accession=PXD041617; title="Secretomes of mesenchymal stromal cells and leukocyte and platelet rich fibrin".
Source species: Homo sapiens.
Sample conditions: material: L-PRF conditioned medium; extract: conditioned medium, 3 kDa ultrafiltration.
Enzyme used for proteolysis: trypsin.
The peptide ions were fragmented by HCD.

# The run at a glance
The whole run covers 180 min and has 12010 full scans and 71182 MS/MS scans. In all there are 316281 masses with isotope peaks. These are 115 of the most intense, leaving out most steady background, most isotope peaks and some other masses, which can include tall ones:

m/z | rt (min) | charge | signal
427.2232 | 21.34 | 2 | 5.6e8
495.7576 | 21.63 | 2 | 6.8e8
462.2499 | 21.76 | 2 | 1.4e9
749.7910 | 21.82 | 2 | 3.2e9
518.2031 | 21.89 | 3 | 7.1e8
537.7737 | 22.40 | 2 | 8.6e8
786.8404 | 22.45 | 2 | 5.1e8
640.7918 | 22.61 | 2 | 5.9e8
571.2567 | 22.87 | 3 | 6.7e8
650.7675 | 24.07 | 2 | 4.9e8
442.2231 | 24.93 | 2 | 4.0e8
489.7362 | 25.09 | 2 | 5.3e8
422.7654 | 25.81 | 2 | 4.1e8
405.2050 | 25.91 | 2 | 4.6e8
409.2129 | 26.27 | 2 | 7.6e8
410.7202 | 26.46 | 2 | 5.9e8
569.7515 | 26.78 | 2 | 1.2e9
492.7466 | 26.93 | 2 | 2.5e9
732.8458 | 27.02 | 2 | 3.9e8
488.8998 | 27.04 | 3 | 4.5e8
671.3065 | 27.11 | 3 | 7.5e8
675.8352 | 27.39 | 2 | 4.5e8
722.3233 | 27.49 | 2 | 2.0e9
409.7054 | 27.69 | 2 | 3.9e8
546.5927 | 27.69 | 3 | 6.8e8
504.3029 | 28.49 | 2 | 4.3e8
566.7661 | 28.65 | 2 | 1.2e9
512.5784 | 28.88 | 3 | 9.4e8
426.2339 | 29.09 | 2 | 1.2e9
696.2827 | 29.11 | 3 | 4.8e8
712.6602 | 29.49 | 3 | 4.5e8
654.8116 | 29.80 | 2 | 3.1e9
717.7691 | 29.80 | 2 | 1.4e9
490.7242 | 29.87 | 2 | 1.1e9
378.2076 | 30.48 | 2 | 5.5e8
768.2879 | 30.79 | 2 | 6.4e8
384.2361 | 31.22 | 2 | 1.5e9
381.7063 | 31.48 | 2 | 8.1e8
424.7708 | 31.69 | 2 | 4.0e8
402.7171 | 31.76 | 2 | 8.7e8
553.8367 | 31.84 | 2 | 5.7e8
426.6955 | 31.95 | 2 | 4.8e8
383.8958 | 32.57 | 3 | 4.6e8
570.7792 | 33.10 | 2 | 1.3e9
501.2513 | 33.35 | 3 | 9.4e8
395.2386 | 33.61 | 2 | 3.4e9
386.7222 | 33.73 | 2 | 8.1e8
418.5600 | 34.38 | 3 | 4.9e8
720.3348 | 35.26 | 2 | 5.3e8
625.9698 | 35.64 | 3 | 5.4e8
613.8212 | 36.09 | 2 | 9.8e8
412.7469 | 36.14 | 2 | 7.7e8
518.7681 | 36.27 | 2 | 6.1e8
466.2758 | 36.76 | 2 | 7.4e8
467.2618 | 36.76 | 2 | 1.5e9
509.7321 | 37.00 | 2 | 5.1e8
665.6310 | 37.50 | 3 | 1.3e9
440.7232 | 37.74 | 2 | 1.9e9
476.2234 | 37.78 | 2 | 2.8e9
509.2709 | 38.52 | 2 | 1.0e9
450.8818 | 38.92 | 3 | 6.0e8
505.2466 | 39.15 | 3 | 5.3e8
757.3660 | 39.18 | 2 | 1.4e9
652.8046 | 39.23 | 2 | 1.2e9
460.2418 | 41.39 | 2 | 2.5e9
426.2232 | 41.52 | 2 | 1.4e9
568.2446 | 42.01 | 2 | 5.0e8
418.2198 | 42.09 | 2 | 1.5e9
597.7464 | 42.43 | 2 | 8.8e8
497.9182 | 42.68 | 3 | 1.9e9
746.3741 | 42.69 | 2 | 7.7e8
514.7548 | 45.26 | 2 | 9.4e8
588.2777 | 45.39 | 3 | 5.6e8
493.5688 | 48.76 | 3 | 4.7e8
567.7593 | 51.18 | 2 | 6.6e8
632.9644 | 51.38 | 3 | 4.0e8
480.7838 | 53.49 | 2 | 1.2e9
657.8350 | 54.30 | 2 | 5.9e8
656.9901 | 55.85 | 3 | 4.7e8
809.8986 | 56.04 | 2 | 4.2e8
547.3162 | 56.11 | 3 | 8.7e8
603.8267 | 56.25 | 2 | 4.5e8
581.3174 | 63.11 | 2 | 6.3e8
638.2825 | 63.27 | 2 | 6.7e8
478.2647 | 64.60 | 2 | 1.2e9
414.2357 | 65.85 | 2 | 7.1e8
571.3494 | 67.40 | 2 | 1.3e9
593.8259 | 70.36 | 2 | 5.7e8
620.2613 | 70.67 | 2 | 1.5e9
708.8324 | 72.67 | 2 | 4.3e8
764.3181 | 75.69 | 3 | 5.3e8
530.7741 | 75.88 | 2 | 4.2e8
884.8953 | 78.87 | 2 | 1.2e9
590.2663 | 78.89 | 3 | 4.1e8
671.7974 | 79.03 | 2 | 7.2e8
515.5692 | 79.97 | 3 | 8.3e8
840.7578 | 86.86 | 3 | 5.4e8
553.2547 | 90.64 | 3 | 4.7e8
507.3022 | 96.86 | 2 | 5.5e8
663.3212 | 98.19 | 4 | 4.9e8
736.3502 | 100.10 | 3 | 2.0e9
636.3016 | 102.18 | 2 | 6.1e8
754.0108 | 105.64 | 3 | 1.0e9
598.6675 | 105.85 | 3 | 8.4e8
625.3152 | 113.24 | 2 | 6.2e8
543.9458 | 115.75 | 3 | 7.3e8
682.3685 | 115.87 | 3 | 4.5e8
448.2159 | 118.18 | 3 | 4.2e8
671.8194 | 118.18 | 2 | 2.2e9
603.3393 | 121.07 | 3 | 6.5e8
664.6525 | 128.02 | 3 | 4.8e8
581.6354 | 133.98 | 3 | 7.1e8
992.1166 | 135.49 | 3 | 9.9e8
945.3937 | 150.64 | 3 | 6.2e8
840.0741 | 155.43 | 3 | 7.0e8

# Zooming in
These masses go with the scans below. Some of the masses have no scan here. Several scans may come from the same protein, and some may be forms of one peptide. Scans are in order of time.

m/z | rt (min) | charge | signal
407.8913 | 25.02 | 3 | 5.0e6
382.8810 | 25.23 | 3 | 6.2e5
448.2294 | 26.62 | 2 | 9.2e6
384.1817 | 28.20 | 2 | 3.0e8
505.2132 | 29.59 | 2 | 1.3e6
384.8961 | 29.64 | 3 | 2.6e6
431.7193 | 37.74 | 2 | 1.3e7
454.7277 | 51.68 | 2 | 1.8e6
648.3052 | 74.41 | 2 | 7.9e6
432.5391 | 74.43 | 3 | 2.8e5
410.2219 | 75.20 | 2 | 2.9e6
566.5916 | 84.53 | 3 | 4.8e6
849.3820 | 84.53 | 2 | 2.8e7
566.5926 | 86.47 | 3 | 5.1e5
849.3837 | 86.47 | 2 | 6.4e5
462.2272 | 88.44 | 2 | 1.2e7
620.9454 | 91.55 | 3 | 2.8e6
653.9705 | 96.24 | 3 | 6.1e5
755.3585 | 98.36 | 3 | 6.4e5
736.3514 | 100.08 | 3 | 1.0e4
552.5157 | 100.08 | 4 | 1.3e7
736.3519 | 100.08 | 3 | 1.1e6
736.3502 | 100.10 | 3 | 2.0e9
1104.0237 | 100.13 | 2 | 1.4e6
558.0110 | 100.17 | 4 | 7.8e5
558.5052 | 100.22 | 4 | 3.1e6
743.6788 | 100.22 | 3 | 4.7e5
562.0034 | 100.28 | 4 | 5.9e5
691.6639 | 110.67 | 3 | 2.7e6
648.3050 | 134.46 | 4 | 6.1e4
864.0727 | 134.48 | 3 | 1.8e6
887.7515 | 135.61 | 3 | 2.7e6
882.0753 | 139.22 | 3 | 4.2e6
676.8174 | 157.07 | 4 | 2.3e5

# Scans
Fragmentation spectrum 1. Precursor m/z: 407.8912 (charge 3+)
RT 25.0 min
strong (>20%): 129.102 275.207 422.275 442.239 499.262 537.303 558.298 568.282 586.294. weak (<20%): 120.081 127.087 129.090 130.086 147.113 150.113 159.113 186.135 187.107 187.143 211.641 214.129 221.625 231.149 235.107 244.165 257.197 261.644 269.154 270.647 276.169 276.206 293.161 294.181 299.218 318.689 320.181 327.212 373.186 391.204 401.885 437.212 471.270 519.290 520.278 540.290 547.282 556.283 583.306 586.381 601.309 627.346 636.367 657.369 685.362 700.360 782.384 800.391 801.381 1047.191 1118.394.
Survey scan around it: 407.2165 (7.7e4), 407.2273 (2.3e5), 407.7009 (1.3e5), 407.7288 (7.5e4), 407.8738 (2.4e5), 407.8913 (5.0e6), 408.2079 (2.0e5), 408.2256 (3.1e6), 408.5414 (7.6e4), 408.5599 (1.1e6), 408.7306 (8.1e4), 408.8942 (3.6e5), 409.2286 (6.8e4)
First choice: [+57.0215]-RLDGSVDFKK
Chance of being right: 0.90
Source protein: Fibrinogen gamma chain (FGG, P02679)
Peak annotations: 120.081 [immonium F], 129.102 [y1-H2O], 130.086 [y1-NH3], 147.113 [y1], 159.113 [internal SV-CO], 186.135 [a1], 187.107 [internal SV], 211.641 [y3 2+], 214.129 [b1], 221.625 [b3 2+], 257.197 [y2-H2O], 269.154 [y4 2+], 275.207 [y2], 276.169 [internal FK], 299.218 [a2], 318.689 [y5 2+], 327.212 [b2], 401.885 [parent-H2O 3+], 422.275 [y3], 442.239 [b3], 471.270 [a4], 499.262 [b4], 519.290 [y4-H2O], 520.278 [y4-NH3], 537.303 [y4], 558.298 [a5], 568.282 [b5-H2O], 586.294 [b5], 636.367 [y5], 657.369 [a6], 685.362 [b6], 782.384 [b7-H2O], 800.391 [b7]

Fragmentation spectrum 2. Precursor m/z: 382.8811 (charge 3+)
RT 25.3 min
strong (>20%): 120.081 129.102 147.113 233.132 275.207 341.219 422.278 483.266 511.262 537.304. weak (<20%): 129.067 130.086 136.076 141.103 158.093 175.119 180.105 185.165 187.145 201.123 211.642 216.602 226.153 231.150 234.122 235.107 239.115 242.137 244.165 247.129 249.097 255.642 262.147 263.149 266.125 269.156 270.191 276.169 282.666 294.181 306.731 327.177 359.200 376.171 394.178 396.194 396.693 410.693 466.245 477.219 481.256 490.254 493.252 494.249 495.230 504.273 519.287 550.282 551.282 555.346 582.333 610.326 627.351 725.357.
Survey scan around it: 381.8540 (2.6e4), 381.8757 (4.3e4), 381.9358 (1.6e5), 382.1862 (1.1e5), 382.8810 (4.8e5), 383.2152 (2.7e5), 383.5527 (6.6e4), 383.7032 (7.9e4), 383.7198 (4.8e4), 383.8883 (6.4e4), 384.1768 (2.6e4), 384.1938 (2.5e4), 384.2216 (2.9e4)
First choice: RLD[-18.0106]GSVDFKK
Chance of being right: 0.45
Competing matches: RLDGS[-18.0106]VDFKK (confidence 0.40)
Source protein: Fibrinogen gamma chain (FGG, P02679)
Peak annotations for the leading candidate: 120.081 [immonium F], 129.102 [y1-H2O], 130.086 [y1-NH3], 147.113 [y1], 211.642 [y3 2+], 247.129 [b5-H2O 2+], 269.156 [y4 2+], 270.191 [b2], 275.207 [y2], 422.278 [y3], 483.266 [a5], 493.252 [b5-H2O], 511.262 [b5], 519.287 [y4-H2O], 537.304 [y4], 582.333 [a6], 610.326 [b6], 725.357 [b7]

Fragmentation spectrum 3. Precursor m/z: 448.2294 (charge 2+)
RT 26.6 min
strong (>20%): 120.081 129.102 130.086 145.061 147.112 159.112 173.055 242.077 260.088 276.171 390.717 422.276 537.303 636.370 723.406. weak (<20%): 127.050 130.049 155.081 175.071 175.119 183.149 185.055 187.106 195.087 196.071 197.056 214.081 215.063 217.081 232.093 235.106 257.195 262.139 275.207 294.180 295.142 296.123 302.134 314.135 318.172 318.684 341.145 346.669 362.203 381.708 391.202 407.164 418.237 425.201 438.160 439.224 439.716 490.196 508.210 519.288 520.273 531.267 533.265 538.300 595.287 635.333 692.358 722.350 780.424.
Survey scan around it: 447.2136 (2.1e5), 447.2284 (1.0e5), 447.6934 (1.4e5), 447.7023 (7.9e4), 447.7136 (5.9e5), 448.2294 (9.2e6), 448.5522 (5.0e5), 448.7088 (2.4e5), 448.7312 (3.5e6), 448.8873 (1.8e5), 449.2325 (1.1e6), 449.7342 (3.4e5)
Compared with scan 1, this peptide measures about 326.21 Da lighter. Recurring here: scan 1's y1, y2, y3, y4 and y5. Moved by the same mass: scan 1's b4 to 173.055 (b2 here), b5 to 260.088 (b3 here).
First choice: DGSVDFKK
Chance of being right: 0.99
Source protein: Fibrinogen gamma chain (FGG, P02679)
Peak annotations: 120.081 [immonium F], 129.102 [y1-H2O], 130.086 [y1-NH3], 145.061 [a2], 147.112 [y1], 159.112 [internal SV-CO], 173.055 [b2], 187.106 [internal SV], 232.093 [a3], 242.077 [b3-H2O], 257.195 [y2-H2O], 260.088 [b3], 275.207 [y2], 276.171 [internal FK], 302.134 [internal SVD], 341.145 [b4-H2O], 362.203 [y6 2+], 381.708 [y7-H2O 2+], 390.717 [y7 2+], 422.276 [y3], 439.224 [parent-H2O 2+], 439.716 [parent-NH3 2+], 519.288 [y4-H2O], 520.273 [y4-NH3], 537.303 [y4], 636.370 [y5], 723.406 [y6], 780.424 [y7]

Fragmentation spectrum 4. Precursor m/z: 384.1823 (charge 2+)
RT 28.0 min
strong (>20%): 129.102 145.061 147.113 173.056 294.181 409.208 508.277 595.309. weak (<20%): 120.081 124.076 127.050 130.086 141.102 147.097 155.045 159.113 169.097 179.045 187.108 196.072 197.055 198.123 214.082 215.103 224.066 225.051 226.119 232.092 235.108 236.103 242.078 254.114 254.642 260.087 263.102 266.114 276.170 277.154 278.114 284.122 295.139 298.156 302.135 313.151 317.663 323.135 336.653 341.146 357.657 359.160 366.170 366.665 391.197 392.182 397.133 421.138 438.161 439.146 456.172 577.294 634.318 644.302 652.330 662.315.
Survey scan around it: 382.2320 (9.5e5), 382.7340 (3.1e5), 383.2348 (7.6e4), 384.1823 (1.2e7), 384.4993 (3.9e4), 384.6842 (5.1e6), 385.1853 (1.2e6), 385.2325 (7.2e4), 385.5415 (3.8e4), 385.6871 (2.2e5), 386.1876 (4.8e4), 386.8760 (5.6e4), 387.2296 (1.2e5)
Against scan 3, this peptide measures about 128.09 Da lighter. Shared peaks include that scan's b2, b3 and y1. Shifted by that mass, divided by the ion's charge: that scan's y3 to 294.181 (y2 here), y4 to 409.208 (y3 here), y5 to 508.277 (y4 here), y6 to 595.309 (y5 here), y6 2+ to 298.156 (y5 2+ here).
First choice: DGSVDFK
Chance of being right: 0.99
Source protein: Fibrinogen gamma chain (FGG, P02679)
Peak annotations: 120.081 [immonium F], 129.102 [y1-H2O], 130.086 [y1-NH3], 145.061 [a2], 147.113 [y1], 155.045 [b2-H2O], 159.113 [internal SV-CO], 169.097 [internal SV-H2O], 173.056 [b2], 187.108 [internal SV], 215.103 [internal VD], 232.092 [a3], 235.108 [internal DF-CO], 242.078 [b3-H2O], 254.642 [y4 2+], 260.087 [b3], 263.102 [internal DF], 276.170 [y2-H2O], 277.154 [y2-NH3], 284.122 [internal SVD-H2O], 294.181 [y2], 298.156 [y5 2+], 302.135 [internal SVD], 317.663 [y6-H2O 2+], 341.146 [b4-H2O], 359.160 [b4], 391.197 [y3-H2O], 392.182 [y3-NH3], 409.208 [y3], 456.172 [b5-H2O], 508.277 [y4], 577.294 [y5-H2O], 595.309 [y5], 634.318 [y6-H2O], 652.330 [y6]

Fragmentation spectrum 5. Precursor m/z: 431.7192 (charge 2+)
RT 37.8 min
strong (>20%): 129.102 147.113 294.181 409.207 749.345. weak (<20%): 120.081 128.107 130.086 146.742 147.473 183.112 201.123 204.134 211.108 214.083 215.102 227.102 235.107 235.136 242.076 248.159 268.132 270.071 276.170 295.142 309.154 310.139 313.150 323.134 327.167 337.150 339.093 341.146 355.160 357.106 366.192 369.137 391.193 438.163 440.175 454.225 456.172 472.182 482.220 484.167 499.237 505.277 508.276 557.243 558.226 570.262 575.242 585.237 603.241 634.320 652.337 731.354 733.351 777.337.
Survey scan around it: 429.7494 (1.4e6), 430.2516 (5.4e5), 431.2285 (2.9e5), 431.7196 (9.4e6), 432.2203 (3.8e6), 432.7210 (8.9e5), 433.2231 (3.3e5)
Relative to scan 4, the neutral mass is about 95.07 Da heavier. Recurring here: that scan's y1, y2, y3 and y4. Shifted by that mass: scan 4's b2 to 268.132 (b3 here), b3 to 355.160 (b4 here), b4 to 454.225 (b5 here).
First choice: LD[-18.0106]GSVDFK
Chance of being right: 0.80
Competing matches: LDGS[-18.0106]VDFK (confidence 0.05)
Source protein: Fibrinogen gamma chain (FGG, P02679)
Peak annotations for the leading candidate: 120.081 [immonium F], 129.102 [y1-H2O], 130.086 [y1-NH3], 147.113 [y1], 183.112 [a2], 211.108 [b2], 215.102 [internal VD], 242.076 [internal D[-18.0106]GS], 268.132 [b3], 276.170 [y2-H2O], 294.181 [y2], 327.167 [a4], 337.150 [b4-H2O], 341.146 [internal D[-18.0106]GSV], 355.160 [b4], 391.193 [y3-H2O], 409.207 [y3], 454.225 [b5], 508.276 [y4], 634.320 [y6-H2O], 749.345 [y7]

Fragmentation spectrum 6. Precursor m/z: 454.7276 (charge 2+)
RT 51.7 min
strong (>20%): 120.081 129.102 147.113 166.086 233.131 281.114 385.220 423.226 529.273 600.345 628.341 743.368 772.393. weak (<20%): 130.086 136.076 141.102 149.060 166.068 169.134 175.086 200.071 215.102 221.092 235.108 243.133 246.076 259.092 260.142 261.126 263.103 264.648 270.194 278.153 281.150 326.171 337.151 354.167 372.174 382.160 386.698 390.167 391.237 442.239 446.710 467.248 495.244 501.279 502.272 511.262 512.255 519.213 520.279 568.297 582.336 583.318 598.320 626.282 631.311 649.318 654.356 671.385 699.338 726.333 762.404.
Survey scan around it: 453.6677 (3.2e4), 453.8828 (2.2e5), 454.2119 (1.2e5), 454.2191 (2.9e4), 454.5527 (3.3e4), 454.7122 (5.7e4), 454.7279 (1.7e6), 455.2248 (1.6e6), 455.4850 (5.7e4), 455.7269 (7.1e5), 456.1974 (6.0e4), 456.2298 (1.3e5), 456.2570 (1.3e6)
First choice: RLDGSVDF
Chance of being right: 0.99
Source protein: Fibrinogen gamma chain (FGG, P02679)
Peak annotations: 120.081 [immonium F], 166.086 [y1], 215.102 [internal VD], 263.103 [y2-H2O], 270.194 [b2], 281.114 [y2], 385.220 [b3], 442.239 [b4], 501.279 [a5], 511.262 [b5-H2O], 529.273 [b5], 600.345 [a6], 628.341 [b6], 743.368 [b7]

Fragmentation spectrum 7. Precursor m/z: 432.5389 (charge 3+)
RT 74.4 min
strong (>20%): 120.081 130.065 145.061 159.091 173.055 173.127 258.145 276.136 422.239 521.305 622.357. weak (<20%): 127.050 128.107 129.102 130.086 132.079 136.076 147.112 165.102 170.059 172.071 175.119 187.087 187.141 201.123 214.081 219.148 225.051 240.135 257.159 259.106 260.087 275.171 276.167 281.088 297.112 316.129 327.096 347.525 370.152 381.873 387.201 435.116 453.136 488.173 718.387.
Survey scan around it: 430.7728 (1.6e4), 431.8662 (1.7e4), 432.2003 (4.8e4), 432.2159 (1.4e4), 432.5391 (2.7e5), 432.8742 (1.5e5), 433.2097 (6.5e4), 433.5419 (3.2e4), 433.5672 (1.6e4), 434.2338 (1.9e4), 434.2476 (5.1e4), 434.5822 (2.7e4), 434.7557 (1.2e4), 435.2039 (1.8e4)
First choice: DGSGNGWTVFQK
Chance of being right: 0.99
Source protein: Fibrinogen gamma chain (FGG, P02679)
Peak annotations: 120.081 [immonium F], 129.102 [y1-H2O], 130.086 [y1-NH3], 145.061 [a2], 147.112 [y1], 159.091 [immonium W], 172.071 [internal GN], 173.055 [b2], 173.127 [internal TV-CO], 201.123 [internal TV], 257.159 [y2-H2O], 258.145 [y2-NH3], 259.106 [internal SGN], 260.087 [b3], 275.171 [y2], 276.136 [internal FQ], 387.201 [internal WTV], 422.239 [y3], 488.173 [b6], 521.305 [y4], 622.357 [y5]

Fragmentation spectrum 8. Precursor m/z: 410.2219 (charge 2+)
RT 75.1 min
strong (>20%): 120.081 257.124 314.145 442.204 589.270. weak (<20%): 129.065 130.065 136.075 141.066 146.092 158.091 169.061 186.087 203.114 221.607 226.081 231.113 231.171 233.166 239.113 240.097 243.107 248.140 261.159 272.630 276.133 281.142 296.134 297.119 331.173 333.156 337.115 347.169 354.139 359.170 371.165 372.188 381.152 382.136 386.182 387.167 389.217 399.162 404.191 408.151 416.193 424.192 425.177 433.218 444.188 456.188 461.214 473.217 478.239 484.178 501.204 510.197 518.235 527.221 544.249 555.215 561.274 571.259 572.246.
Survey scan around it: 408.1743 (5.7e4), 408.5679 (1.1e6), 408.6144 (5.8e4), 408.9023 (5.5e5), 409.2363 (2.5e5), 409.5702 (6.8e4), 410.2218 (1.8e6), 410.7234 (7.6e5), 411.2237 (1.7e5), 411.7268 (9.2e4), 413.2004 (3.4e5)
First choice: ANQQFLV
Chance of being right: 0.75
Source protein: Fibrinogen gamma chain (FGG, P02679), if the peptide is right
Peak annotations: 120.081 [immonium F], 158.091 [a2], 169.061 [b2-NH3], 186.087 [b2], 231.171 [y2], 233.166 [internal FL-CO], 243.107 [internal NQ], 248.140 [internal QF-CO], 257.124 [internal QQ], 261.159 [internal FL], 276.133 [internal QF], 296.134 [b3-H2O], 297.119 [b3-NH3], 314.145 [b3], 371.165 [internal NQQ], 389.217 [internal QFL], 404.191 [internal QQF], 424.192 [b4-H2O], 425.177 [b4-NH3], 442.204 [b4], 518.235 [internal NQQF], 561.274 [a5], 571.259 [b5-H2O], 572.246 [b5-NH3], 589.270 [b5]

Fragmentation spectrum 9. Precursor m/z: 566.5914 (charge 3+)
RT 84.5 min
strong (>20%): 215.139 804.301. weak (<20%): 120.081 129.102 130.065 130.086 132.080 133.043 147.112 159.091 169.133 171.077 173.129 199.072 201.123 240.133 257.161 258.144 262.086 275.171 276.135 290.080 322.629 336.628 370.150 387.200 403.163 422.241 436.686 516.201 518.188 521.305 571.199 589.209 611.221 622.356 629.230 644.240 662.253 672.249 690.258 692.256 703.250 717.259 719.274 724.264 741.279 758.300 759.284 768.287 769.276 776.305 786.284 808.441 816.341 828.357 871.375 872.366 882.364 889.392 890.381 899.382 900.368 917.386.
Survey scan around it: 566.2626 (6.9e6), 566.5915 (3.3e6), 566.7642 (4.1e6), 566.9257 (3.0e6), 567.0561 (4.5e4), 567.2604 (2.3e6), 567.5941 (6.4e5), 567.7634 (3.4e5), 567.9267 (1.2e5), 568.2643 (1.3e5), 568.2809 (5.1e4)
Relative to scan 7, this peptide measures about 402.16 Da heavier. The peaks in common include that scan's y1, y2, y3, y4 and y5. Moved by the same mass: that scan's b3 to 662.253 (b6 here).
First choice: C[+57.0215]EIDGSGNGWTVFQK
Chance of being right: 0.99
Source protein: Fibrinogen gamma chain (FGG, P02679)
Peak annotations: 120.081 [immonium F], 129.102 [y1-H2O], 130.086 [y1-NH3], 133.043 [a1], 147.112 [y1], 159.091 [immonium W], 257.161 [y2-H2O], 258.144 [y2-NH3], 262.086 [a2], 275.171 [y2], 290.080 [b2], 387.200 [internal WTV], 403.163 [b3], 422.241 [y3], 518.188 [b4], 521.305 [y4], 622.356 [y5], 644.240 [b6-H2O], 662.253 [b6], 719.274 [b7], 808.441 [y6]

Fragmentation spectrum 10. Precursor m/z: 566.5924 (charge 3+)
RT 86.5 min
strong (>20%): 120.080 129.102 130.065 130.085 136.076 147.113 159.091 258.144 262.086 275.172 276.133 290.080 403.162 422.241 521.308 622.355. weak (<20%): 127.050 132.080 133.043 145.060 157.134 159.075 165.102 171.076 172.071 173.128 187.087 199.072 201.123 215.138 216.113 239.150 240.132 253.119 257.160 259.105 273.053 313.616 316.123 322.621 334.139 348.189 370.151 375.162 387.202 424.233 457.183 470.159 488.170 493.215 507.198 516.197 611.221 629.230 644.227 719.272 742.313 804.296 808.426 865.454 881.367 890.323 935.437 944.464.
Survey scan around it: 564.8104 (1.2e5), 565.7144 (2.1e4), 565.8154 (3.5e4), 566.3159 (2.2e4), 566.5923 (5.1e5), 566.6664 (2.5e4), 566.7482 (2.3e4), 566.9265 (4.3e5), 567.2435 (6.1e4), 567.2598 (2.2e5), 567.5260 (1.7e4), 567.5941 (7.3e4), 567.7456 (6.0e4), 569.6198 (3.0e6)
Same precursor as scan 9, but 2 min later. Shared peaks include that scan's b3, b7, y1, y2, y3, y4, y5 and y6.
First choice: C[+57.0215]EIDGSGNGWTVFQK
Chance of being right: 0.99
Source protein: Fibrinogen gamma chain (FGG, P02679)
Peak annotations: 120.080 [immonium F], 127.050 [internal GS-H2O], 129.102 [y1-H2O], 130.085 [y1-NH3], 133.043 [a1], 145.060 [internal GS], 147.113 [y1], 159.091 [immonium W], 172.071 [internal GN], 173.128 [internal TV-CO], 201.123 [internal TV], 257.160 [y2-H2O], 258.144 [y2-NH3], 259.105 [internal SGN], 262.086 [a2], 275.172 [y2], 276.133 [internal FQ], 290.080 [b2], 316.123 [internal GSGN], 348.189 [internal TVF], 387.202 [internal WTV], 403.162 [b3], 422.241 [y3], 521.308 [y4], 622.355 [y5], 644.227 [b6-H2O], 719.272 [b7], 808.426 [y6], 865.454 [y7], 890.323 [b9]

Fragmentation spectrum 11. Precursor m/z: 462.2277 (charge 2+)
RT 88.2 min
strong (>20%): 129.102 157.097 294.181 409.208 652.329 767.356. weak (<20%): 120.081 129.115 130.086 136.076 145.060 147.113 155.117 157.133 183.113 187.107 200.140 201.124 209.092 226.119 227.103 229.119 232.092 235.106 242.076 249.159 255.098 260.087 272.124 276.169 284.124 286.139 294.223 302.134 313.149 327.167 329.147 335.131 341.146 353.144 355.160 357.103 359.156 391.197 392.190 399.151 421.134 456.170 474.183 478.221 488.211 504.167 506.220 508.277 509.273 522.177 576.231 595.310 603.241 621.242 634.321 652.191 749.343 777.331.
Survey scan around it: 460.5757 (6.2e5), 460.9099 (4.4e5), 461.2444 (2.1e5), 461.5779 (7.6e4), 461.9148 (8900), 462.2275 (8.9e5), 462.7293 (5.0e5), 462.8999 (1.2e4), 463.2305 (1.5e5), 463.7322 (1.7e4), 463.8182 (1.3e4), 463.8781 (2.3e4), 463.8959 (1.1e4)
Against scan 4, this peptide measures about 156.09 Da heavier. Recurring here: scan 4's y1, y2, y3, y4, y5 and y6. Shifted by that mass: that scan's b2 to 329.147 (b3 here).
First choice: [+43.0058]-LDGSVDFK
Chance of being right: 0.80
Source protein: Fibrinogen gamma chain (FGG, P02679), if the peptide is right
Peak annotations: 120.081 [immonium F], 129.102 [a1], 130.086 [y1-NH3], 145.060 [internal GS], 147.113 [y1], 157.097 [b1], 187.107 [internal SV], 242.076 [internal DGS-H2O], 260.087 [internal DGS], 272.124 [b2], 276.169 [y2-H2O], 284.124 [internal SVD-H2O], 294.181 [y2], 302.134 [internal SVD], 329.147 [b3], 359.156 [internal DGSV], 391.197 [y3-H2O], 409.208 [y3], 508.277 [y4], 595.310 [y5], 634.321 [y6-H2O], 652.329 [y6], 749.343 [y7-H2O], 767.356 [y7]

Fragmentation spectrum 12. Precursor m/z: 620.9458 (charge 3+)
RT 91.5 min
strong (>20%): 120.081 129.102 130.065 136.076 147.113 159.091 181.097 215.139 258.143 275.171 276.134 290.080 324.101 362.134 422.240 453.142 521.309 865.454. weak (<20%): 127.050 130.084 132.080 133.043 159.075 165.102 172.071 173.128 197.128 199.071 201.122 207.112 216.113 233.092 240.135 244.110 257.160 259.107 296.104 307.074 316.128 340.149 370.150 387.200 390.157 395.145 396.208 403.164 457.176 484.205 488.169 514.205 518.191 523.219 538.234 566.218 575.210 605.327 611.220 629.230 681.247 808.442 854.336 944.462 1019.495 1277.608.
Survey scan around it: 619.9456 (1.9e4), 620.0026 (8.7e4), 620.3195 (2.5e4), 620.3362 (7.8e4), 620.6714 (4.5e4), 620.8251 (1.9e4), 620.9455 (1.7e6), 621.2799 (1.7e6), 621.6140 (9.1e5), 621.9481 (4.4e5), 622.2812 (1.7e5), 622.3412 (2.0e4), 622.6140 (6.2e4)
Compared with scan 10, this peptide measures about 163.06 Da heavier. Shared peaks include scan 10's y1, y2, y3, y4, y6 and y7. Shifted by that mass: scan 10's b2 to 453.142 (b3 here).
First choice: YC[+57.0215]EIDGSGNGWTVFQK
Chance of being right: 0.99
Source protein: Fibrinogen gamma chain (FGG, P02679)
Peak annotations: 120.081 [immonium F], 129.102 [y1-H2O], 130.084 [y1-NH3], 133.043 [immonium C(cam)], 136.076 [immonium Y], 147.113 [y1], 159.091 [immonium W], 172.071 [internal GN], 173.128 [internal TV-CO], 201.122 [internal TV], 216.113 [internal GW-CO], 244.110 [internal GW], 257.160 [y2-H2O], 258.143 [y2-NH3], 275.171 [y2], 276.134 [internal FQ], 290.080 [internal C[+57.0215]E], 296.104 [a2], 324.101 [b2], 387.200 [internal WTV], 396.208 [y6-NH3 2+], 403.164 [internal C[+57.0215]EI], 422.240 [y3], 453.142 [b3], 518.191 [internal C[+57.0215]EID], 521.309 [y4], 605.327 [y5-NH3], 681.247 [b5], 808.442 [y6], 865.454 [y7], 1019.495 [y9-NH3]

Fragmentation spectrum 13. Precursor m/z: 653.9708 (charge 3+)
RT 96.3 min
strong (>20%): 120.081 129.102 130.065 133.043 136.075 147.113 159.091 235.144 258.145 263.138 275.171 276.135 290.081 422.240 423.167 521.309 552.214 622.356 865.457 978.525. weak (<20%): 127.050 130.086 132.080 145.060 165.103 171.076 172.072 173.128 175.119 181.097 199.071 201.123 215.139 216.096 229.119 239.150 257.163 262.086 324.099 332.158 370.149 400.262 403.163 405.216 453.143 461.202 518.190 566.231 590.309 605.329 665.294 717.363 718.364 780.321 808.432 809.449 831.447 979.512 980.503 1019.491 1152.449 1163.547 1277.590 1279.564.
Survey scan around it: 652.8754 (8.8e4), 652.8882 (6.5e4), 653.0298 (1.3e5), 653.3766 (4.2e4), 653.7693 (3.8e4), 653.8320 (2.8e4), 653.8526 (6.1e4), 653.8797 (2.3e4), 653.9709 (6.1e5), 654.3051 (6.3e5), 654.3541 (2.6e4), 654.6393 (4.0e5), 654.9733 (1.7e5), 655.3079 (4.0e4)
Relative to scan 12, this peptide measures about 99.08 Da heavier. The peaks in common include scan 12's y1, y2, y3, y4, y6 and y7. Shifted by that mass: that scan's b2 to 423.167 (b3 here), b3 to 552.214 (b4 here), b5 to 780.321 (b6 here).
First choice: VYC[+57.0215]EIDGSGNGWTVFQK
Chance of being right: 0.99
Source protein: Fibrinogen gamma chain (FGG, P02679)
Peak annotations: 120.081 [immonium F], 127.050 [internal GS-H2O], 129.102 [y1-H2O], 130.086 [y1-NH3], 133.043 [immonium C(cam)], 136.075 [immonium Y], 145.060 [internal GS], 147.113 [y1], 159.091 [immonium W], 172.072 [internal GN], 173.128 [internal TV-CO], 201.123 [internal TV], 229.119 [internal ID], 235.144 [a2], 257.163 [y2-H2O], 258.145 [y2-NH3], 262.086 [internal C[+57.0215]E-CO], 263.138 [b2], 275.171 [y2], 276.135 [internal FQ], 290.081 [internal C[+57.0215]E], 324.099 [internal YC[+57.0215]], 403.163 [internal C[+57.0215]EI], 405.216 [y3-NH3], 422.240 [y3], 423.167 [b3], 453.143 [internal YC[+57.0215]E], 518.190 [internal C[+57.0215]EID], 521.309 [y4], 552.214 [b4], 566.231 [internal YC[+57.0215]EI], 605.329 [y5-NH3], 622.356 [y5], 665.294 [b5], 780.321 [b6], 808.432 [y6], 865.457 [y7], 1019.491 [y9-NH3], 1163.547 [y11-NH3], 1277.590 [y12-H2O]

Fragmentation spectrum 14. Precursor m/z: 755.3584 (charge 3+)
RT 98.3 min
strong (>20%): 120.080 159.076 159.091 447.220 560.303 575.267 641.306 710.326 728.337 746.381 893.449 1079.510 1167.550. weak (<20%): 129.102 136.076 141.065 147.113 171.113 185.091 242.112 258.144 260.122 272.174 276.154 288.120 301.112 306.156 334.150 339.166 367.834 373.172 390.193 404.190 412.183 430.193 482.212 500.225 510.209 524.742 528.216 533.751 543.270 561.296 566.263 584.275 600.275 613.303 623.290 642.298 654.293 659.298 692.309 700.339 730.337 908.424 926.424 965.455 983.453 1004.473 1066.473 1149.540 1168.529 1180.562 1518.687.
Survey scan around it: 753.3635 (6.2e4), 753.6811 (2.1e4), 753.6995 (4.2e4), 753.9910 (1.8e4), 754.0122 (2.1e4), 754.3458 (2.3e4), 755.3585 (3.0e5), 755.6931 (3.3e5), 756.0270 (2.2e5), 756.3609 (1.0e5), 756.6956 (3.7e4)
First choice: EGFGHLSPTGTTE[+57.0215]FWLGNEK
Chance of being right: 0.90
Source protein: Fibrinogen gamma chain (FGG, P02679)
Peak annotations: 120.080 [immonium F], 129.102 [y1-H2O], 147.113 [y1], 159.076 [a2], 159.091 [immonium W], 171.113 [internal LG], 185.091 [internal SP], 242.112 [internal TGT-H2O], 258.144 [y2-H2O], 260.122 [internal TGT], 276.154 [y2], 288.120 [internal TE[+57.0215]], 301.112 [internal GNE], 373.172 [y3-NH3], 390.193 [y3], 404.190 [b8-H2O 2+], 430.193 [y4-NH3], 447.220 [y4], 500.225 [a5], 510.209 [b5-H2O], 528.216 [b5], 533.751 [b11-H2O 2+], 543.270 [y5-NH3], 560.303 [y5], 584.275 [b12-H2O 2+], 613.303 [a6], 623.290 [b6-H2O], 641.306 [b6], 700.339 [a7], 710.326 [b7-H2O], 728.337 [b7], 746.381 [y6], 893.449 [y7], 908.424 [b9-H2O], 926.424 [b9], 965.455 [b10-H2O], 983.453 [b10], 1079.510 [y8], 1167.550 [b12-H2O], 1180.562 [y9], 1518.687 [b14]

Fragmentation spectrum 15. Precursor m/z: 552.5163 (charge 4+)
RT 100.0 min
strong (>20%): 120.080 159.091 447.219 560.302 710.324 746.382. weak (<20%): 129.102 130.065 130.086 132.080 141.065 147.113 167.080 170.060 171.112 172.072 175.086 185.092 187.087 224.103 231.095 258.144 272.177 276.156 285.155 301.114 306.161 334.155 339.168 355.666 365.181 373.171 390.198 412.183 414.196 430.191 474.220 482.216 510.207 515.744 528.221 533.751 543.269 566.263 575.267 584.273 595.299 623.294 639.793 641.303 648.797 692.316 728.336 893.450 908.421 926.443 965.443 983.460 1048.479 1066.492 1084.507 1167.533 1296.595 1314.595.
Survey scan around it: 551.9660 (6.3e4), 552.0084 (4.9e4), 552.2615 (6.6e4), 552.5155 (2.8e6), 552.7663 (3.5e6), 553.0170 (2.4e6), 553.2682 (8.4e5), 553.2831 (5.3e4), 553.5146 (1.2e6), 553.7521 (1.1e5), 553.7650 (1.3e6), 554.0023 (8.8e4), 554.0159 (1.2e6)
Compared with scan 14, this peptide measures about 57.02 Da lighter. The peaks in common include that scan's b10, y1, y2, y3, y4, y5, y6 and y7.
First choice: EGFGHLSPTGTTEFWLGNEK
Chance of being right: 0.99
Source protein: Fibrinogen gamma chain (FGG, P02679)
Peak annotations: 120.080 [immonium F], 129.102 [y1-H2O], 130.086 [y1-NH3], 147.113 [y1], 159.091 [immonium W], 167.080 [internal SP-H2O], 171.112 [internal LG], 172.072 [internal GN], 185.092 [internal SP], 187.087 [y3-NH3 2+], 231.095 [internal TE], 258.144 [y2-H2O], 276.156 [y2], 285.155 [internal LGN], 301.114 [internal GNE], 306.161 [internal FW-CO], 334.155 [internal FW], 355.666 [b7-H2O 2+], 365.181 [y6-NH3 2+], 373.171 [y3-NH3], 390.198 [y3], 414.196 [internal LGNE], 430.191 [y4-NH3], 447.219 [y4], 510.207 [b5-H2O], 528.221 [b5], 533.751 [b11-H2O 2+], 560.302 [y5], 584.273 [b12-H2O 2+], 623.294 [b6-H2O], 641.303 [b6], 648.797 [b13-H2O 2+], 710.324 [b7-H2O], 728.336 [b7], 746.382 [y6], 893.450 [y7], 908.421 [b9-H2O], 926.443 [b9], 965.443 [b10-H2O], 983.460 [b10], 1066.492 [b11-H2O], 1084.507 [b11], 1167.533 [b12-H2O], 1296.595 [b13-H2O], 1314.595 [b13]

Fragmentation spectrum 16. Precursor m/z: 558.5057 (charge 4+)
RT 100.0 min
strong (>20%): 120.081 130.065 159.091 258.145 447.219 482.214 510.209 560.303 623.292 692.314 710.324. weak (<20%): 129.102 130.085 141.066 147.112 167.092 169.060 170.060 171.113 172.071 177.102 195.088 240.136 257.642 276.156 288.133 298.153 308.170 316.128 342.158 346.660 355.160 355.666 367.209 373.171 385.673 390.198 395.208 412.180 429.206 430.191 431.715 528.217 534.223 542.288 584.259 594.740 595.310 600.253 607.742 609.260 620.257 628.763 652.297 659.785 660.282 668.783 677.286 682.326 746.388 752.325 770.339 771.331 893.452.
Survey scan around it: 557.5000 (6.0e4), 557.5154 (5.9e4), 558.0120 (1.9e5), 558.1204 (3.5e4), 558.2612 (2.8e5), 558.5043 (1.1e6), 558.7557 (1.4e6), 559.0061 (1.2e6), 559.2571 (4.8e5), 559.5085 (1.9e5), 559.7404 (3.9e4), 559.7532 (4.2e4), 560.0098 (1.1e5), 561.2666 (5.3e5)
Compared with scan 15, the neutral mass is about 23.96 Da heavier. The peaks in common include that scan's b5, y1, y2, y3, y4, y5, y6 and y7.
First choice: EGFGHLSPTGTTEFWLGNEK and an aluminium ion in place of three protons (+23.958 Da), position not fixed by the fragments
Chance of being right: 0.90
Source protein: Fibrinogen gamma chain (FGG, P02679)
Peak annotations: 120.081 [immonium F], 129.102 [y1-H2O], 130.085 [y1-NH3], 147.112 [y1], 159.091 [immonium W], 167.092 [internal GH-CO], 169.060 [b2-H2O], 171.113 [internal LG], 172.071 [internal GN], 195.088 [internal GH], 258.145 [y2-H2O], 276.156 [y2], 308.170 [internal GHL], 316.128 [b3-H2O], 342.158 [internal FGH], 355.666 [b7-H2O 2+], 373.171 [y3-NH3], 390.198 [y3], 429.206 [y4-H2O], 430.191 [y4-NH3], 447.219 [y4], 510.209 [b5-H2O], 528.217 [b5], 542.288 [y5-H2O], 560.303 [y5], 623.292 [b6-H2O], 710.324 [b7-H2O], 746.388 [y6], 893.452 [y7]

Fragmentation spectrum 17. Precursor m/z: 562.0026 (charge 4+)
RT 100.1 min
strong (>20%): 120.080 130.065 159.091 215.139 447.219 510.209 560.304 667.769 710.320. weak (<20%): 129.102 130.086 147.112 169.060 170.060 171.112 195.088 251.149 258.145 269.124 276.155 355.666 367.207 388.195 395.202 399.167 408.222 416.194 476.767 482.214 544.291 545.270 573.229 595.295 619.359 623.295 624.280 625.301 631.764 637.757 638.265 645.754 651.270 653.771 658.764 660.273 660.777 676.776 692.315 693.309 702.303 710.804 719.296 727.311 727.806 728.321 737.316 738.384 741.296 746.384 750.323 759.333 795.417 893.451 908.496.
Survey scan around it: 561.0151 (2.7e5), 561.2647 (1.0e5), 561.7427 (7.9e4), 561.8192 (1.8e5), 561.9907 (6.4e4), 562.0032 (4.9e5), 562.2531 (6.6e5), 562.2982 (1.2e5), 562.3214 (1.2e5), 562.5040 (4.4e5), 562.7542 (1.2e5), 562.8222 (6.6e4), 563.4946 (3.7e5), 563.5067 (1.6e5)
Relative to scan 14, the neutral mass is about 19.07 Da lighter. The peaks in common include scan 14's y1, y2, y4, y5, y6 and y7.
First choice: EGFGHLSPTGTTEFWLGNEK + a calcium ion in place of two protons (+37.947 Da) (site open)
Chance of being right: 0.90
Source protein: Fibrinogen gamma chain (FGG, P02679)
Peak annotations: 120.080 [immonium F], 129.102 [y1-H2O], 130.086 [y1-NH3], 147.112 [y1], 159.091 [immonium W], 169.060 [b2-H2O], 171.112 [internal LG], 195.088 [internal GH], 251.149 [internal HL], 258.145 [y2-H2O], 276.155 [y2], 355.666 [b7-H2O 2+], 395.202 [internal GHLS], 447.219 [y4], 510.209 [b5-H2O], 560.304 [y5], 623.295 [b6-H2O], 631.764 [y10 2+], 651.270 [y11-H2O 2+], 660.273 [y11 2+], 660.777 [y11 2+ isotope], 667.769 [b13-H2O 2+], 676.776 [b13 2+], 702.303 [y12-NH3 2+], 710.320 [b7-H2O], 710.804 [y12 2+], 741.296 [b14-H2O 2+], 746.384 [y6], 759.333 [y13 2+], 893.451 [y7]

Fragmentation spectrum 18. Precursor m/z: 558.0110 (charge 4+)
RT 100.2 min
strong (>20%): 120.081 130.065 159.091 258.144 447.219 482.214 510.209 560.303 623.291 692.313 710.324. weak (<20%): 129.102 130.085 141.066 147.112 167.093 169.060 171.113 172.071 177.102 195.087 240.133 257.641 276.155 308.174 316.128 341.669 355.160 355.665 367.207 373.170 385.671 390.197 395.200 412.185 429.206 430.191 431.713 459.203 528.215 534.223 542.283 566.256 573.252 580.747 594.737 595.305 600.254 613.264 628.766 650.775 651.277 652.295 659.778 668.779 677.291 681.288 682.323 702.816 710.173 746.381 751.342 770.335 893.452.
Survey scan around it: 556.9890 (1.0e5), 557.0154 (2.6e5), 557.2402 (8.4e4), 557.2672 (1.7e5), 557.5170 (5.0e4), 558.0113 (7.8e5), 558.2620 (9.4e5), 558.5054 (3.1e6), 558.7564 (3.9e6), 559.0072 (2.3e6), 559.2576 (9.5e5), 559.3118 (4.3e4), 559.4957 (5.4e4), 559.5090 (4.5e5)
Relative to scan 15, the neutral mass is about 21.98 Da heavier. Recurring here: scan 15's b5, y1, y2, y3, y4, y5, y6 and y7.
First choice: EGFGHLSPTGTTEFWLGNEK + a sodium ion in place of a proton (+21.982 Da) (site open)
Chance of being right: 0.90
Source protein: Fibrinogen gamma chain (FGG, P02679)
Peak annotations: 120.081 [immonium F], 129.102 [y1-H2O], 130.085 [y1-NH3], 147.112 [y1], 159.091 [immonium W], 167.093 [internal GH-CO], 169.060 [b2-H2O], 171.113 [internal LG], 172.071 [internal GN], 195.087 [internal GH], 258.144 [y2-H2O], 276.155 [y2], 308.174 [internal GHL], 316.128 [b3-H2O], 355.665 [b7-H2O 2+], 373.170 [y3-NH3], 390.197 [y3], 395.200 [internal GHLS], 429.206 [y4-H2O], 430.191 [y4-NH3], 447.219 [y4], 510.209 [b5-H2O], 528.215 [b5], 542.283 [y5-H2O], 560.303 [y5], 623.291 [b6-H2O], 652.295 [y11 2+], 659.778 [b13-H2O 2+], 702.816 [y12 2+], 710.324 [b7-H2O], 746.381 [y6], 751.342 [y13 2+], 893.452 [y7]

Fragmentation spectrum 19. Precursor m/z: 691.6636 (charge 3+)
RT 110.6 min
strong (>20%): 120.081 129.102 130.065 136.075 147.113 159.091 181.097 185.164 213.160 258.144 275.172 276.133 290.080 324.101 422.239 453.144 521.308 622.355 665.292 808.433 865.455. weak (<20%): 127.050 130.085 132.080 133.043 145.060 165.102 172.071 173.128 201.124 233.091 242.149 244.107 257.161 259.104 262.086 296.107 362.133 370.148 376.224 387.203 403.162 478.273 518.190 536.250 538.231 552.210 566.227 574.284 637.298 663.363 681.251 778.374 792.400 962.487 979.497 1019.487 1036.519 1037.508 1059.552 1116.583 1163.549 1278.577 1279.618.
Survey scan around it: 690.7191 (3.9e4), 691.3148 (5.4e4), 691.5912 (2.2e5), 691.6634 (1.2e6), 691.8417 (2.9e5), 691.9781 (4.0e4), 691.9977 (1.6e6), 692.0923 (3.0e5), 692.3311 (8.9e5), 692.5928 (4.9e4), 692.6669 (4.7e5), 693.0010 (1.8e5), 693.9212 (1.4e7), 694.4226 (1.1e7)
Compared with scan 13, the neutral mass is about 113.08 Da heavier. The peaks in common include that scan's y1, y2, y3, y4, y5, y6 and y7. Moved by the same mass: that scan's b2 to 376.224 (b3 here), b3 to 536.250 (b4 here), b4 to 665.292 (b5 here), b5 to 778.374 (b6 here).
First choice: LVYC[+57.0215]EIDGSGNGWTVFQK
Chance of being right: 0.99
Source protein: Fibrinogen gamma chain (FGG, P02679)
Peak annotations: 120.081 [immonium F], 127.050 [internal GS-H2O], 129.102 [y1-H2O], 130.085 [y1-NH3], 133.043 [immonium C(cam)], 136.075 [immonium Y], 145.060 [internal GS], 147.113 [y1], 159.091 [immonium W], 172.071 [internal GN], 173.128 [internal TV-CO], 185.164 [a2], 201.124 [internal TV], 213.160 [b2], 244.107 [internal GW], 257.161 [y2-H2O], 258.144 [y2-NH3], 259.104 [internal SGN], 262.086 [internal C[+57.0215]E-CO], 275.172 [y2], 276.133 [internal FQ], 290.080 [internal C[+57.0215]E], 296.107 [internal YC[+57.0215]-CO], 324.101 [internal YC[+57.0215]], 376.224 [b3], 387.203 [internal WTV], 403.162 [internal C[+57.0215]EI], 422.239 [y3], 453.144 [internal YC[+57.0215]E], 518.190 [internal C[+57.0215]EID], 521.308 [y4], 536.250 [b4], 552.210 [internal VYC[+57.0215]E], 566.227 [internal YC[+57.0215]EI], 622.355 [y5], 637.298 [a5], 665.292 [b5], 778.374 [b6], 808.433 [y6], 865.455 [y7], 979.497 [y8], 1019.487 [y9-NH3], 1036.519 [y9], 1163.549 [y11-NH3], 1278.577 [y12-NH3]

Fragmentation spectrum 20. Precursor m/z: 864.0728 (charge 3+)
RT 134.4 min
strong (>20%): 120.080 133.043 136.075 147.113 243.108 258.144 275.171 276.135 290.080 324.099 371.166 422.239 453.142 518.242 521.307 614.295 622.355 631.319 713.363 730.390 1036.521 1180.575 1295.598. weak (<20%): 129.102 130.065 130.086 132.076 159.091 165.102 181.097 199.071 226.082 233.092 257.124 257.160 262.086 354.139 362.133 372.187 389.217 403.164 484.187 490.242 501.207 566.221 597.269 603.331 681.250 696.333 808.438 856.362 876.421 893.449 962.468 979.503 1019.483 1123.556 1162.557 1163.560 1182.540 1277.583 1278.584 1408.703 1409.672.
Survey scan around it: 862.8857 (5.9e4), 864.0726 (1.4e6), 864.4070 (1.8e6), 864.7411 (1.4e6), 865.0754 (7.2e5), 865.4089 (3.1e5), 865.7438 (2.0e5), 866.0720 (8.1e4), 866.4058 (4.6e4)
Relative to scan 19, this peptide measures about 517.23 Da heavier. Recurring here: that scan's y1, y2, y3, y4, y5, y6, y8 and y9. Moved by the same mass: that scan's b2 to 730.390 (b6 here), b3 to 893.449 (b7 here), b5 to 1182.540 (b9 here), b6 to 1295.598 (b10 here).
First choice: NQQFLVYC[+57.0215]EIDGSGNGWTVFQK
Chance of being right: 0.99
Source protein: Fibrinogen gamma chain (FGG, P02679)
Peak annotations: 120.080 [immonium F], 129.102 [y1-H2O], 130.086 [y1-NH3], 133.043 [immonium C(cam)], 136.075 [immonium Y], 147.113 [y1], 159.091 [immonium W], 226.082 [b2-NH3], 243.108 [b2], 257.124 [internal QQ], 257.160 [y2-H2O], 258.144 [y2-NH3], 262.086 [internal C[+57.0215]E-CO], 275.171 [y2], 276.135 [internal QF], 290.080 [internal C[+57.0215]E], 324.099 [internal YC[+57.0215]], 354.139 [b3-NH3], 371.166 [b3], 389.217 [internal QFL], 403.164 [internal C[+57.0215]EI], 422.239 [y3], 453.142 [internal YC[+57.0215]E], 490.242 [a4], 501.207 [b4-NH3], 518.242 [b4], 521.307 [y4], 614.295 [b5-NH3], 622.355 [y5], 631.319 [b5], 696.333 [y13-NH3 2+], 713.363 [b6-NH3], 730.390 [b6], 808.438 [y6], 876.421 [b7-NH3], 893.449 [b7], 962.468 [y8-NH3], 979.503 [y8], 1019.483 [y9-NH3], 1036.521 [y9], 1123.556 [y10], 1162.557 [y11-H2O], 1163.560 [y11-NH3], 1180.575 [y11], 1182.540 [b9], 1277.583 [b10-H2O], 1278.584 [b10-NH3], 1295.598 [b10], 1408.703 [y13]

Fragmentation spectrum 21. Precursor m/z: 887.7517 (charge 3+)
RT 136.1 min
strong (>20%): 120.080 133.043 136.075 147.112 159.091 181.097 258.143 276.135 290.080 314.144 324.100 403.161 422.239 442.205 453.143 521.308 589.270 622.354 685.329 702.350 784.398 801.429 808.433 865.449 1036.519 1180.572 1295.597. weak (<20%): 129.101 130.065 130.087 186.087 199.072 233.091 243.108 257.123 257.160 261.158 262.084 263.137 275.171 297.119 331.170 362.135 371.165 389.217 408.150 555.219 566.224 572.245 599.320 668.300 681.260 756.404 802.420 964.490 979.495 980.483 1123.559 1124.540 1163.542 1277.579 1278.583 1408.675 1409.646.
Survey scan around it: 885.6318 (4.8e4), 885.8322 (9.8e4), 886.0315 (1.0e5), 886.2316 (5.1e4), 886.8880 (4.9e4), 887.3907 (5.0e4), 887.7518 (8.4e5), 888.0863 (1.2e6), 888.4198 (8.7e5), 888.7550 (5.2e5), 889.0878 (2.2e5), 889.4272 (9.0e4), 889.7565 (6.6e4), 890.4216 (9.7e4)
Compared with scan 20, this peptide measures about 71.04 Da heavier. Recurring here: that scan's y4, y5, y6, y8, y9, y10, y11 and y13. Shifted by that mass: that scan's b2 to 314.144 (b3 here), b3 to 442.205 (b4 here), b4 to 589.270 (b5 here), b5 to 702.350 (b6 here), b6 to 801.429 (b7 here).
First choice: ANQQFLVYC[+57.0215]EIDGSGNGWTVFQK
Chance of being right: 0.99
Source protein: Fibrinogen gamma chain (FGG, P02679)
Peak annotations: 120.080 [immonium F], 129.101 [y1-H2O], 130.087 [y1-NH3], 133.043 [immonium C(cam)], 136.075 [immonium Y], 147.112 [y1], 159.091 [immonium W], 186.087 [b2], 243.108 [internal NQ], 257.123 [internal QQ], 257.160 [y2-H2O], 258.143 [y2-NH3], 261.158 [y4 2+], 262.084 [internal C[+57.0215]E-CO], 263.137 [internal VY], 275.171 [y2], 276.135 [internal QF], 290.080 [internal C[+57.0215]E], 297.119 [b3-NH3], 314.144 [b3], 324.100 [internal YC[+57.0215]], 371.165 [internal NQQ], 389.217 [internal QFL], 403.161 [internal C[+57.0215]EI], 422.239 [y3], 442.205 [b4], 453.143 [internal YC[+57.0215]E], 521.308 [y4], 566.224 [internal YC[+57.0215]EI], 572.245 [b5-NH3], 589.270 [b5], 622.354 [y5], 685.329 [b6-NH3], 702.350 [b6], 784.398 [b7-NH3], 801.429 [b7], 808.433 [y6], 865.449 [y7], 964.490 [b8], 979.495 [y8], 1036.519 [y9], 1123.559 [y10], 1163.542 [y11-NH3], 1180.572 [y11], 1277.579 [y12-H2O], 1278.583 [y12-NH3], 1295.597 [y12], 1408.675 [y13]

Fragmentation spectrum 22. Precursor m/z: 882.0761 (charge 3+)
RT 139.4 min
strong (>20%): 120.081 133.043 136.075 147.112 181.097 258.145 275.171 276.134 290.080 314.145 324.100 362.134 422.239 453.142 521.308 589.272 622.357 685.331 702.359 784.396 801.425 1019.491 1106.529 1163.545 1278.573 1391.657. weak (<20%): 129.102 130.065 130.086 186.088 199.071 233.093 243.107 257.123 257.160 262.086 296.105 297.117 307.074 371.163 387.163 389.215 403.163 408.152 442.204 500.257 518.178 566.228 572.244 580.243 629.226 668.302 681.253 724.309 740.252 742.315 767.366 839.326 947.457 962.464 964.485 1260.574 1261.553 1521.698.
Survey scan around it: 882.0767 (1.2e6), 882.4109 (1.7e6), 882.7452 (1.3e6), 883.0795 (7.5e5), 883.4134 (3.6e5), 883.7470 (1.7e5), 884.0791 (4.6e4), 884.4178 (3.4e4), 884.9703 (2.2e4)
Relative to scan 21, this peptide measures about 17.03 Da lighter. The peaks in common include that scan's b6, b7, b8, y1, y2, y3, y4 and y5. Shifted by that mass: scan 21's y8 to 962.464, y9 to 1019.491, y10 to 1106.529, y11 to 1163.545, y12 to 1278.573.
First choice: ANQQFLVYC[+57.0215]EIDGSGN[-17.0265]GWTVFQK
Chance of being right: 0.70
Source protein: Fibrinogen gamma chain (FGG, P02679), if the peptide is right
Peak annotations: 120.081 [immonium F], 129.102 [y1-H2O], 130.086 [y1-NH3], 133.043 [immonium C(cam)], 136.075 [immonium Y], 147.112 [y1], 186.088 [b2], 243.107 [internal NQ], 257.123 [internal QQ], 257.160 [y2-H2O], 258.145 [y2-NH3], 262.086 [internal C[+57.0215]E-CO], 275.171 [y2], 276.134 [internal QF], 290.080 [internal C[+57.0215]E], 296.105 [internal YC[+57.0215]-CO], 297.117 [b3-NH3], 314.145 [b3], 324.100 [internal YC[+57.0215]], 389.215 [internal QFL], 403.163 [internal C[+57.0215]EI], 422.239 [y3], 442.204 [b4], 453.142 [internal YC[+57.0215]E], 521.308 [y4], 566.228 [internal YC[+57.0215]EI], 572.244 [b5-NH3], 589.272 [b5], 622.357 [y5], 685.331 [b6-NH3], 702.359 [b6], 784.396 [b7-NH3], 801.425 [b7], 947.457 [b8-NH3], 962.464 [y8], 964.485 [b8], 1019.491 [y9], 1106.529 [y10], 1163.545 [y11], 1261.553 [y12-NH3], 1278.573 [y12], 1391.657 [y13]

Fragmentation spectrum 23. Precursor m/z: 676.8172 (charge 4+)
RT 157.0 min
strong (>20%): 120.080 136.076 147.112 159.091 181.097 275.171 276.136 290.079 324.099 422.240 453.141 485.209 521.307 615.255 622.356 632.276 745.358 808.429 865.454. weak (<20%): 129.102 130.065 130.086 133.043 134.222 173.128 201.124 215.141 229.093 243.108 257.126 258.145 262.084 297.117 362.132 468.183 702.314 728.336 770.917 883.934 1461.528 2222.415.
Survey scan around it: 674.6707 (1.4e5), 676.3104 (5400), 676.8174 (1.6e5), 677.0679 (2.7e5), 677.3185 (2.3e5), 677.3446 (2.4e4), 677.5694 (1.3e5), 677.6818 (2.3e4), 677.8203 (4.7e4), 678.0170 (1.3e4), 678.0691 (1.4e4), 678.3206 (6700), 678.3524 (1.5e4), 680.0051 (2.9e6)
Relative to scan 21, the neutral mass is about 43.01 Da heavier. Recurring here: that scan's y1, y2, y3, y4, y5, y6 and y7. Shifted by that mass: that scan's b2 to 229.093, b4 to 485.209, b5 to 632.276, b6 to 745.358.
First choice: [+43.0058]-ANQQFLVYC[+57.0215]EIDGSGNGWTVFQK
Chance of being right: 0.70
Source protein: Fibrinogen gamma chain (FGG, P02679), if the peptide is right
Peak annotations: 120.080 [immonium F], 129.102 [y1-H2O], 130.086 [y1-NH3], 133.043 [immonium C(cam)], 136.076 [immonium Y], 147.112 [y1], 159.091 [immonium W], 173.128 [internal TV-CO], 201.124 [internal TV], 229.093 [b2], 243.108 [internal NQ], 257.126 [internal QQ], 258.145 [y2-NH3], 262.084 [internal C[+57.0215]E-CO], 275.171 [y2], 276.136 [internal QF], 290.079 [internal C[+57.0215]E], 324.099 [internal YC[+57.0215]], 422.240 [y3], 453.141 [internal YC[+57.0215]E], 468.183 [b4-NH3], 485.209 [b4], 521.307 [y4], 615.255 [b5-NH3], 622.356 [y5], 632.276 [b5], 728.336 [b6-NH3], 745.358 [b6], 808.429 [y6], 865.454 [y7]

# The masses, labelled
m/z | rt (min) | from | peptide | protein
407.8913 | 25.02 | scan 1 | [+57.0215]-RLDGSVDFKK | FGG
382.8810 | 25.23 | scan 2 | RLD[-18.0106]GSVDFKK (site uncertain) | FGG
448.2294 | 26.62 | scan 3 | DGSVDFKK | FGG
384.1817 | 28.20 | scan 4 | DGSVDFK | FGG
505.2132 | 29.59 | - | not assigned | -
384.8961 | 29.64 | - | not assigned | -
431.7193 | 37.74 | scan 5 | LD[-18.0106]GSVDFK (site uncertain) | FGG
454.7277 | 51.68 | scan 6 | RLDGSVDF | FGG
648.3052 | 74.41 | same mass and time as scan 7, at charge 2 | DGSGNGWTVFQK | FGG
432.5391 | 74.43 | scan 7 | DGSGNGWTVFQK | FGG
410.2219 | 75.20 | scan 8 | ANQQFLV (uncertain) | FGG, if the peptide is right
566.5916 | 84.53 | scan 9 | C[+57.0215]EIDGSGNGWTVFQK | FGG
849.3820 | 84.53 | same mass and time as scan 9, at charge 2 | C[+57.0215]EIDGSGNGWTVFQK | FGG
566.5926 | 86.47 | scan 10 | C[+57.0215]EIDGSGNGWTVFQK | FGG
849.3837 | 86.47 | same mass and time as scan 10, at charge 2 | C[+57.0215]EIDGSGNGWTVFQK | FGG
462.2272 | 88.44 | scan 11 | [+43.0058]-LDGSVDFK (uncertain) | FGG, if the peptide is right
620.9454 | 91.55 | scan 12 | YC[+57.0215]EIDGSGNGWTVFQK | FGG
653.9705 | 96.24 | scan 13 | VYC[+57.0215]EIDGSGNGWTVFQK | FGG
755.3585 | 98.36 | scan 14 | EGFGHLSPTGTTE[+57.0215]FWLGNEK | FGG
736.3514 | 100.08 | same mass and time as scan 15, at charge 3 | EGFGHLSPTGTTEFWLGNEK | FGG
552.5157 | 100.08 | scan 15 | EGFGHLSPTGTTEFWLGNEK | FGG
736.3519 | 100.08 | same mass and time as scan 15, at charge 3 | EGFGHLSPTGTTEFWLGNEK | FGG
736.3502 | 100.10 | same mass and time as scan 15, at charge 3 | EGFGHLSPTGTTEFWLGNEK | FGG
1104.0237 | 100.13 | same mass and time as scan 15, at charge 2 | EGFGHLSPTGTTEFWLGNEK | FGG
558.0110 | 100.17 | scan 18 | EGFGHLSPTGTTEFWLGNEK with a sodium ion in place of a proton (+21.982 Da) (unlocalised) | FGG
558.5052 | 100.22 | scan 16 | EGFGHLSPTGTTEFWLGNEK with an aluminium ion in place of three protons (+23.958 Da); the site is not settled | FGG
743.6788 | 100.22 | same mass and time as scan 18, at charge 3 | EGFGHLSPTGTTEFWLGNEK with a sodium ion in place of a proton (+21.982 Da); the site is not settled | FGG
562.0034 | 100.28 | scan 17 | EGFGHLSPTGTTEFWLGNEK with a calcium ion in place of two protons (+37.947 Da) (unlocalised) | FGG
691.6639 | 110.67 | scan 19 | LVYC[+57.0215]EIDGSGNGWTVFQK | FGG
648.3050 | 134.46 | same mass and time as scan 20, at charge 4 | NQQFLVYC[+57.0215]EIDGSGNGWTVFQK | FGG
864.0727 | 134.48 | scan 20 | NQQFLVYC[+57.0215]EIDGSGNGWTVFQK | FGG
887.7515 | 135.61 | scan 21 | ANQQFLVYC[+57.0215]EIDGSGNGWTVFQK | FGG
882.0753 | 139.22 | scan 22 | ANQQFLVYC[+57.0215]EIDGSGN[-17.0265]GWTVFQK (uncertain) | FGG, if the peptide is right
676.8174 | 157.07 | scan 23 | [+43.0058]-ANQQFLVYC[+57.0215]EIDGSGNGWTVFQK (uncertain) | FGG, if the peptide is right

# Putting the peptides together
- Scans 1, 2, 3, 4, 5, 6, 7, 9, 10, 12, 13, 14, 15, 16, 17, 18, 19, 20 and 21: 13 peptides of Fibrinogen gamma chain (FGG, P02679). These scans cover residues 200-232 and 239-258 of its 453 residues. Scans 8, 11, 22 and 23 may belong here too.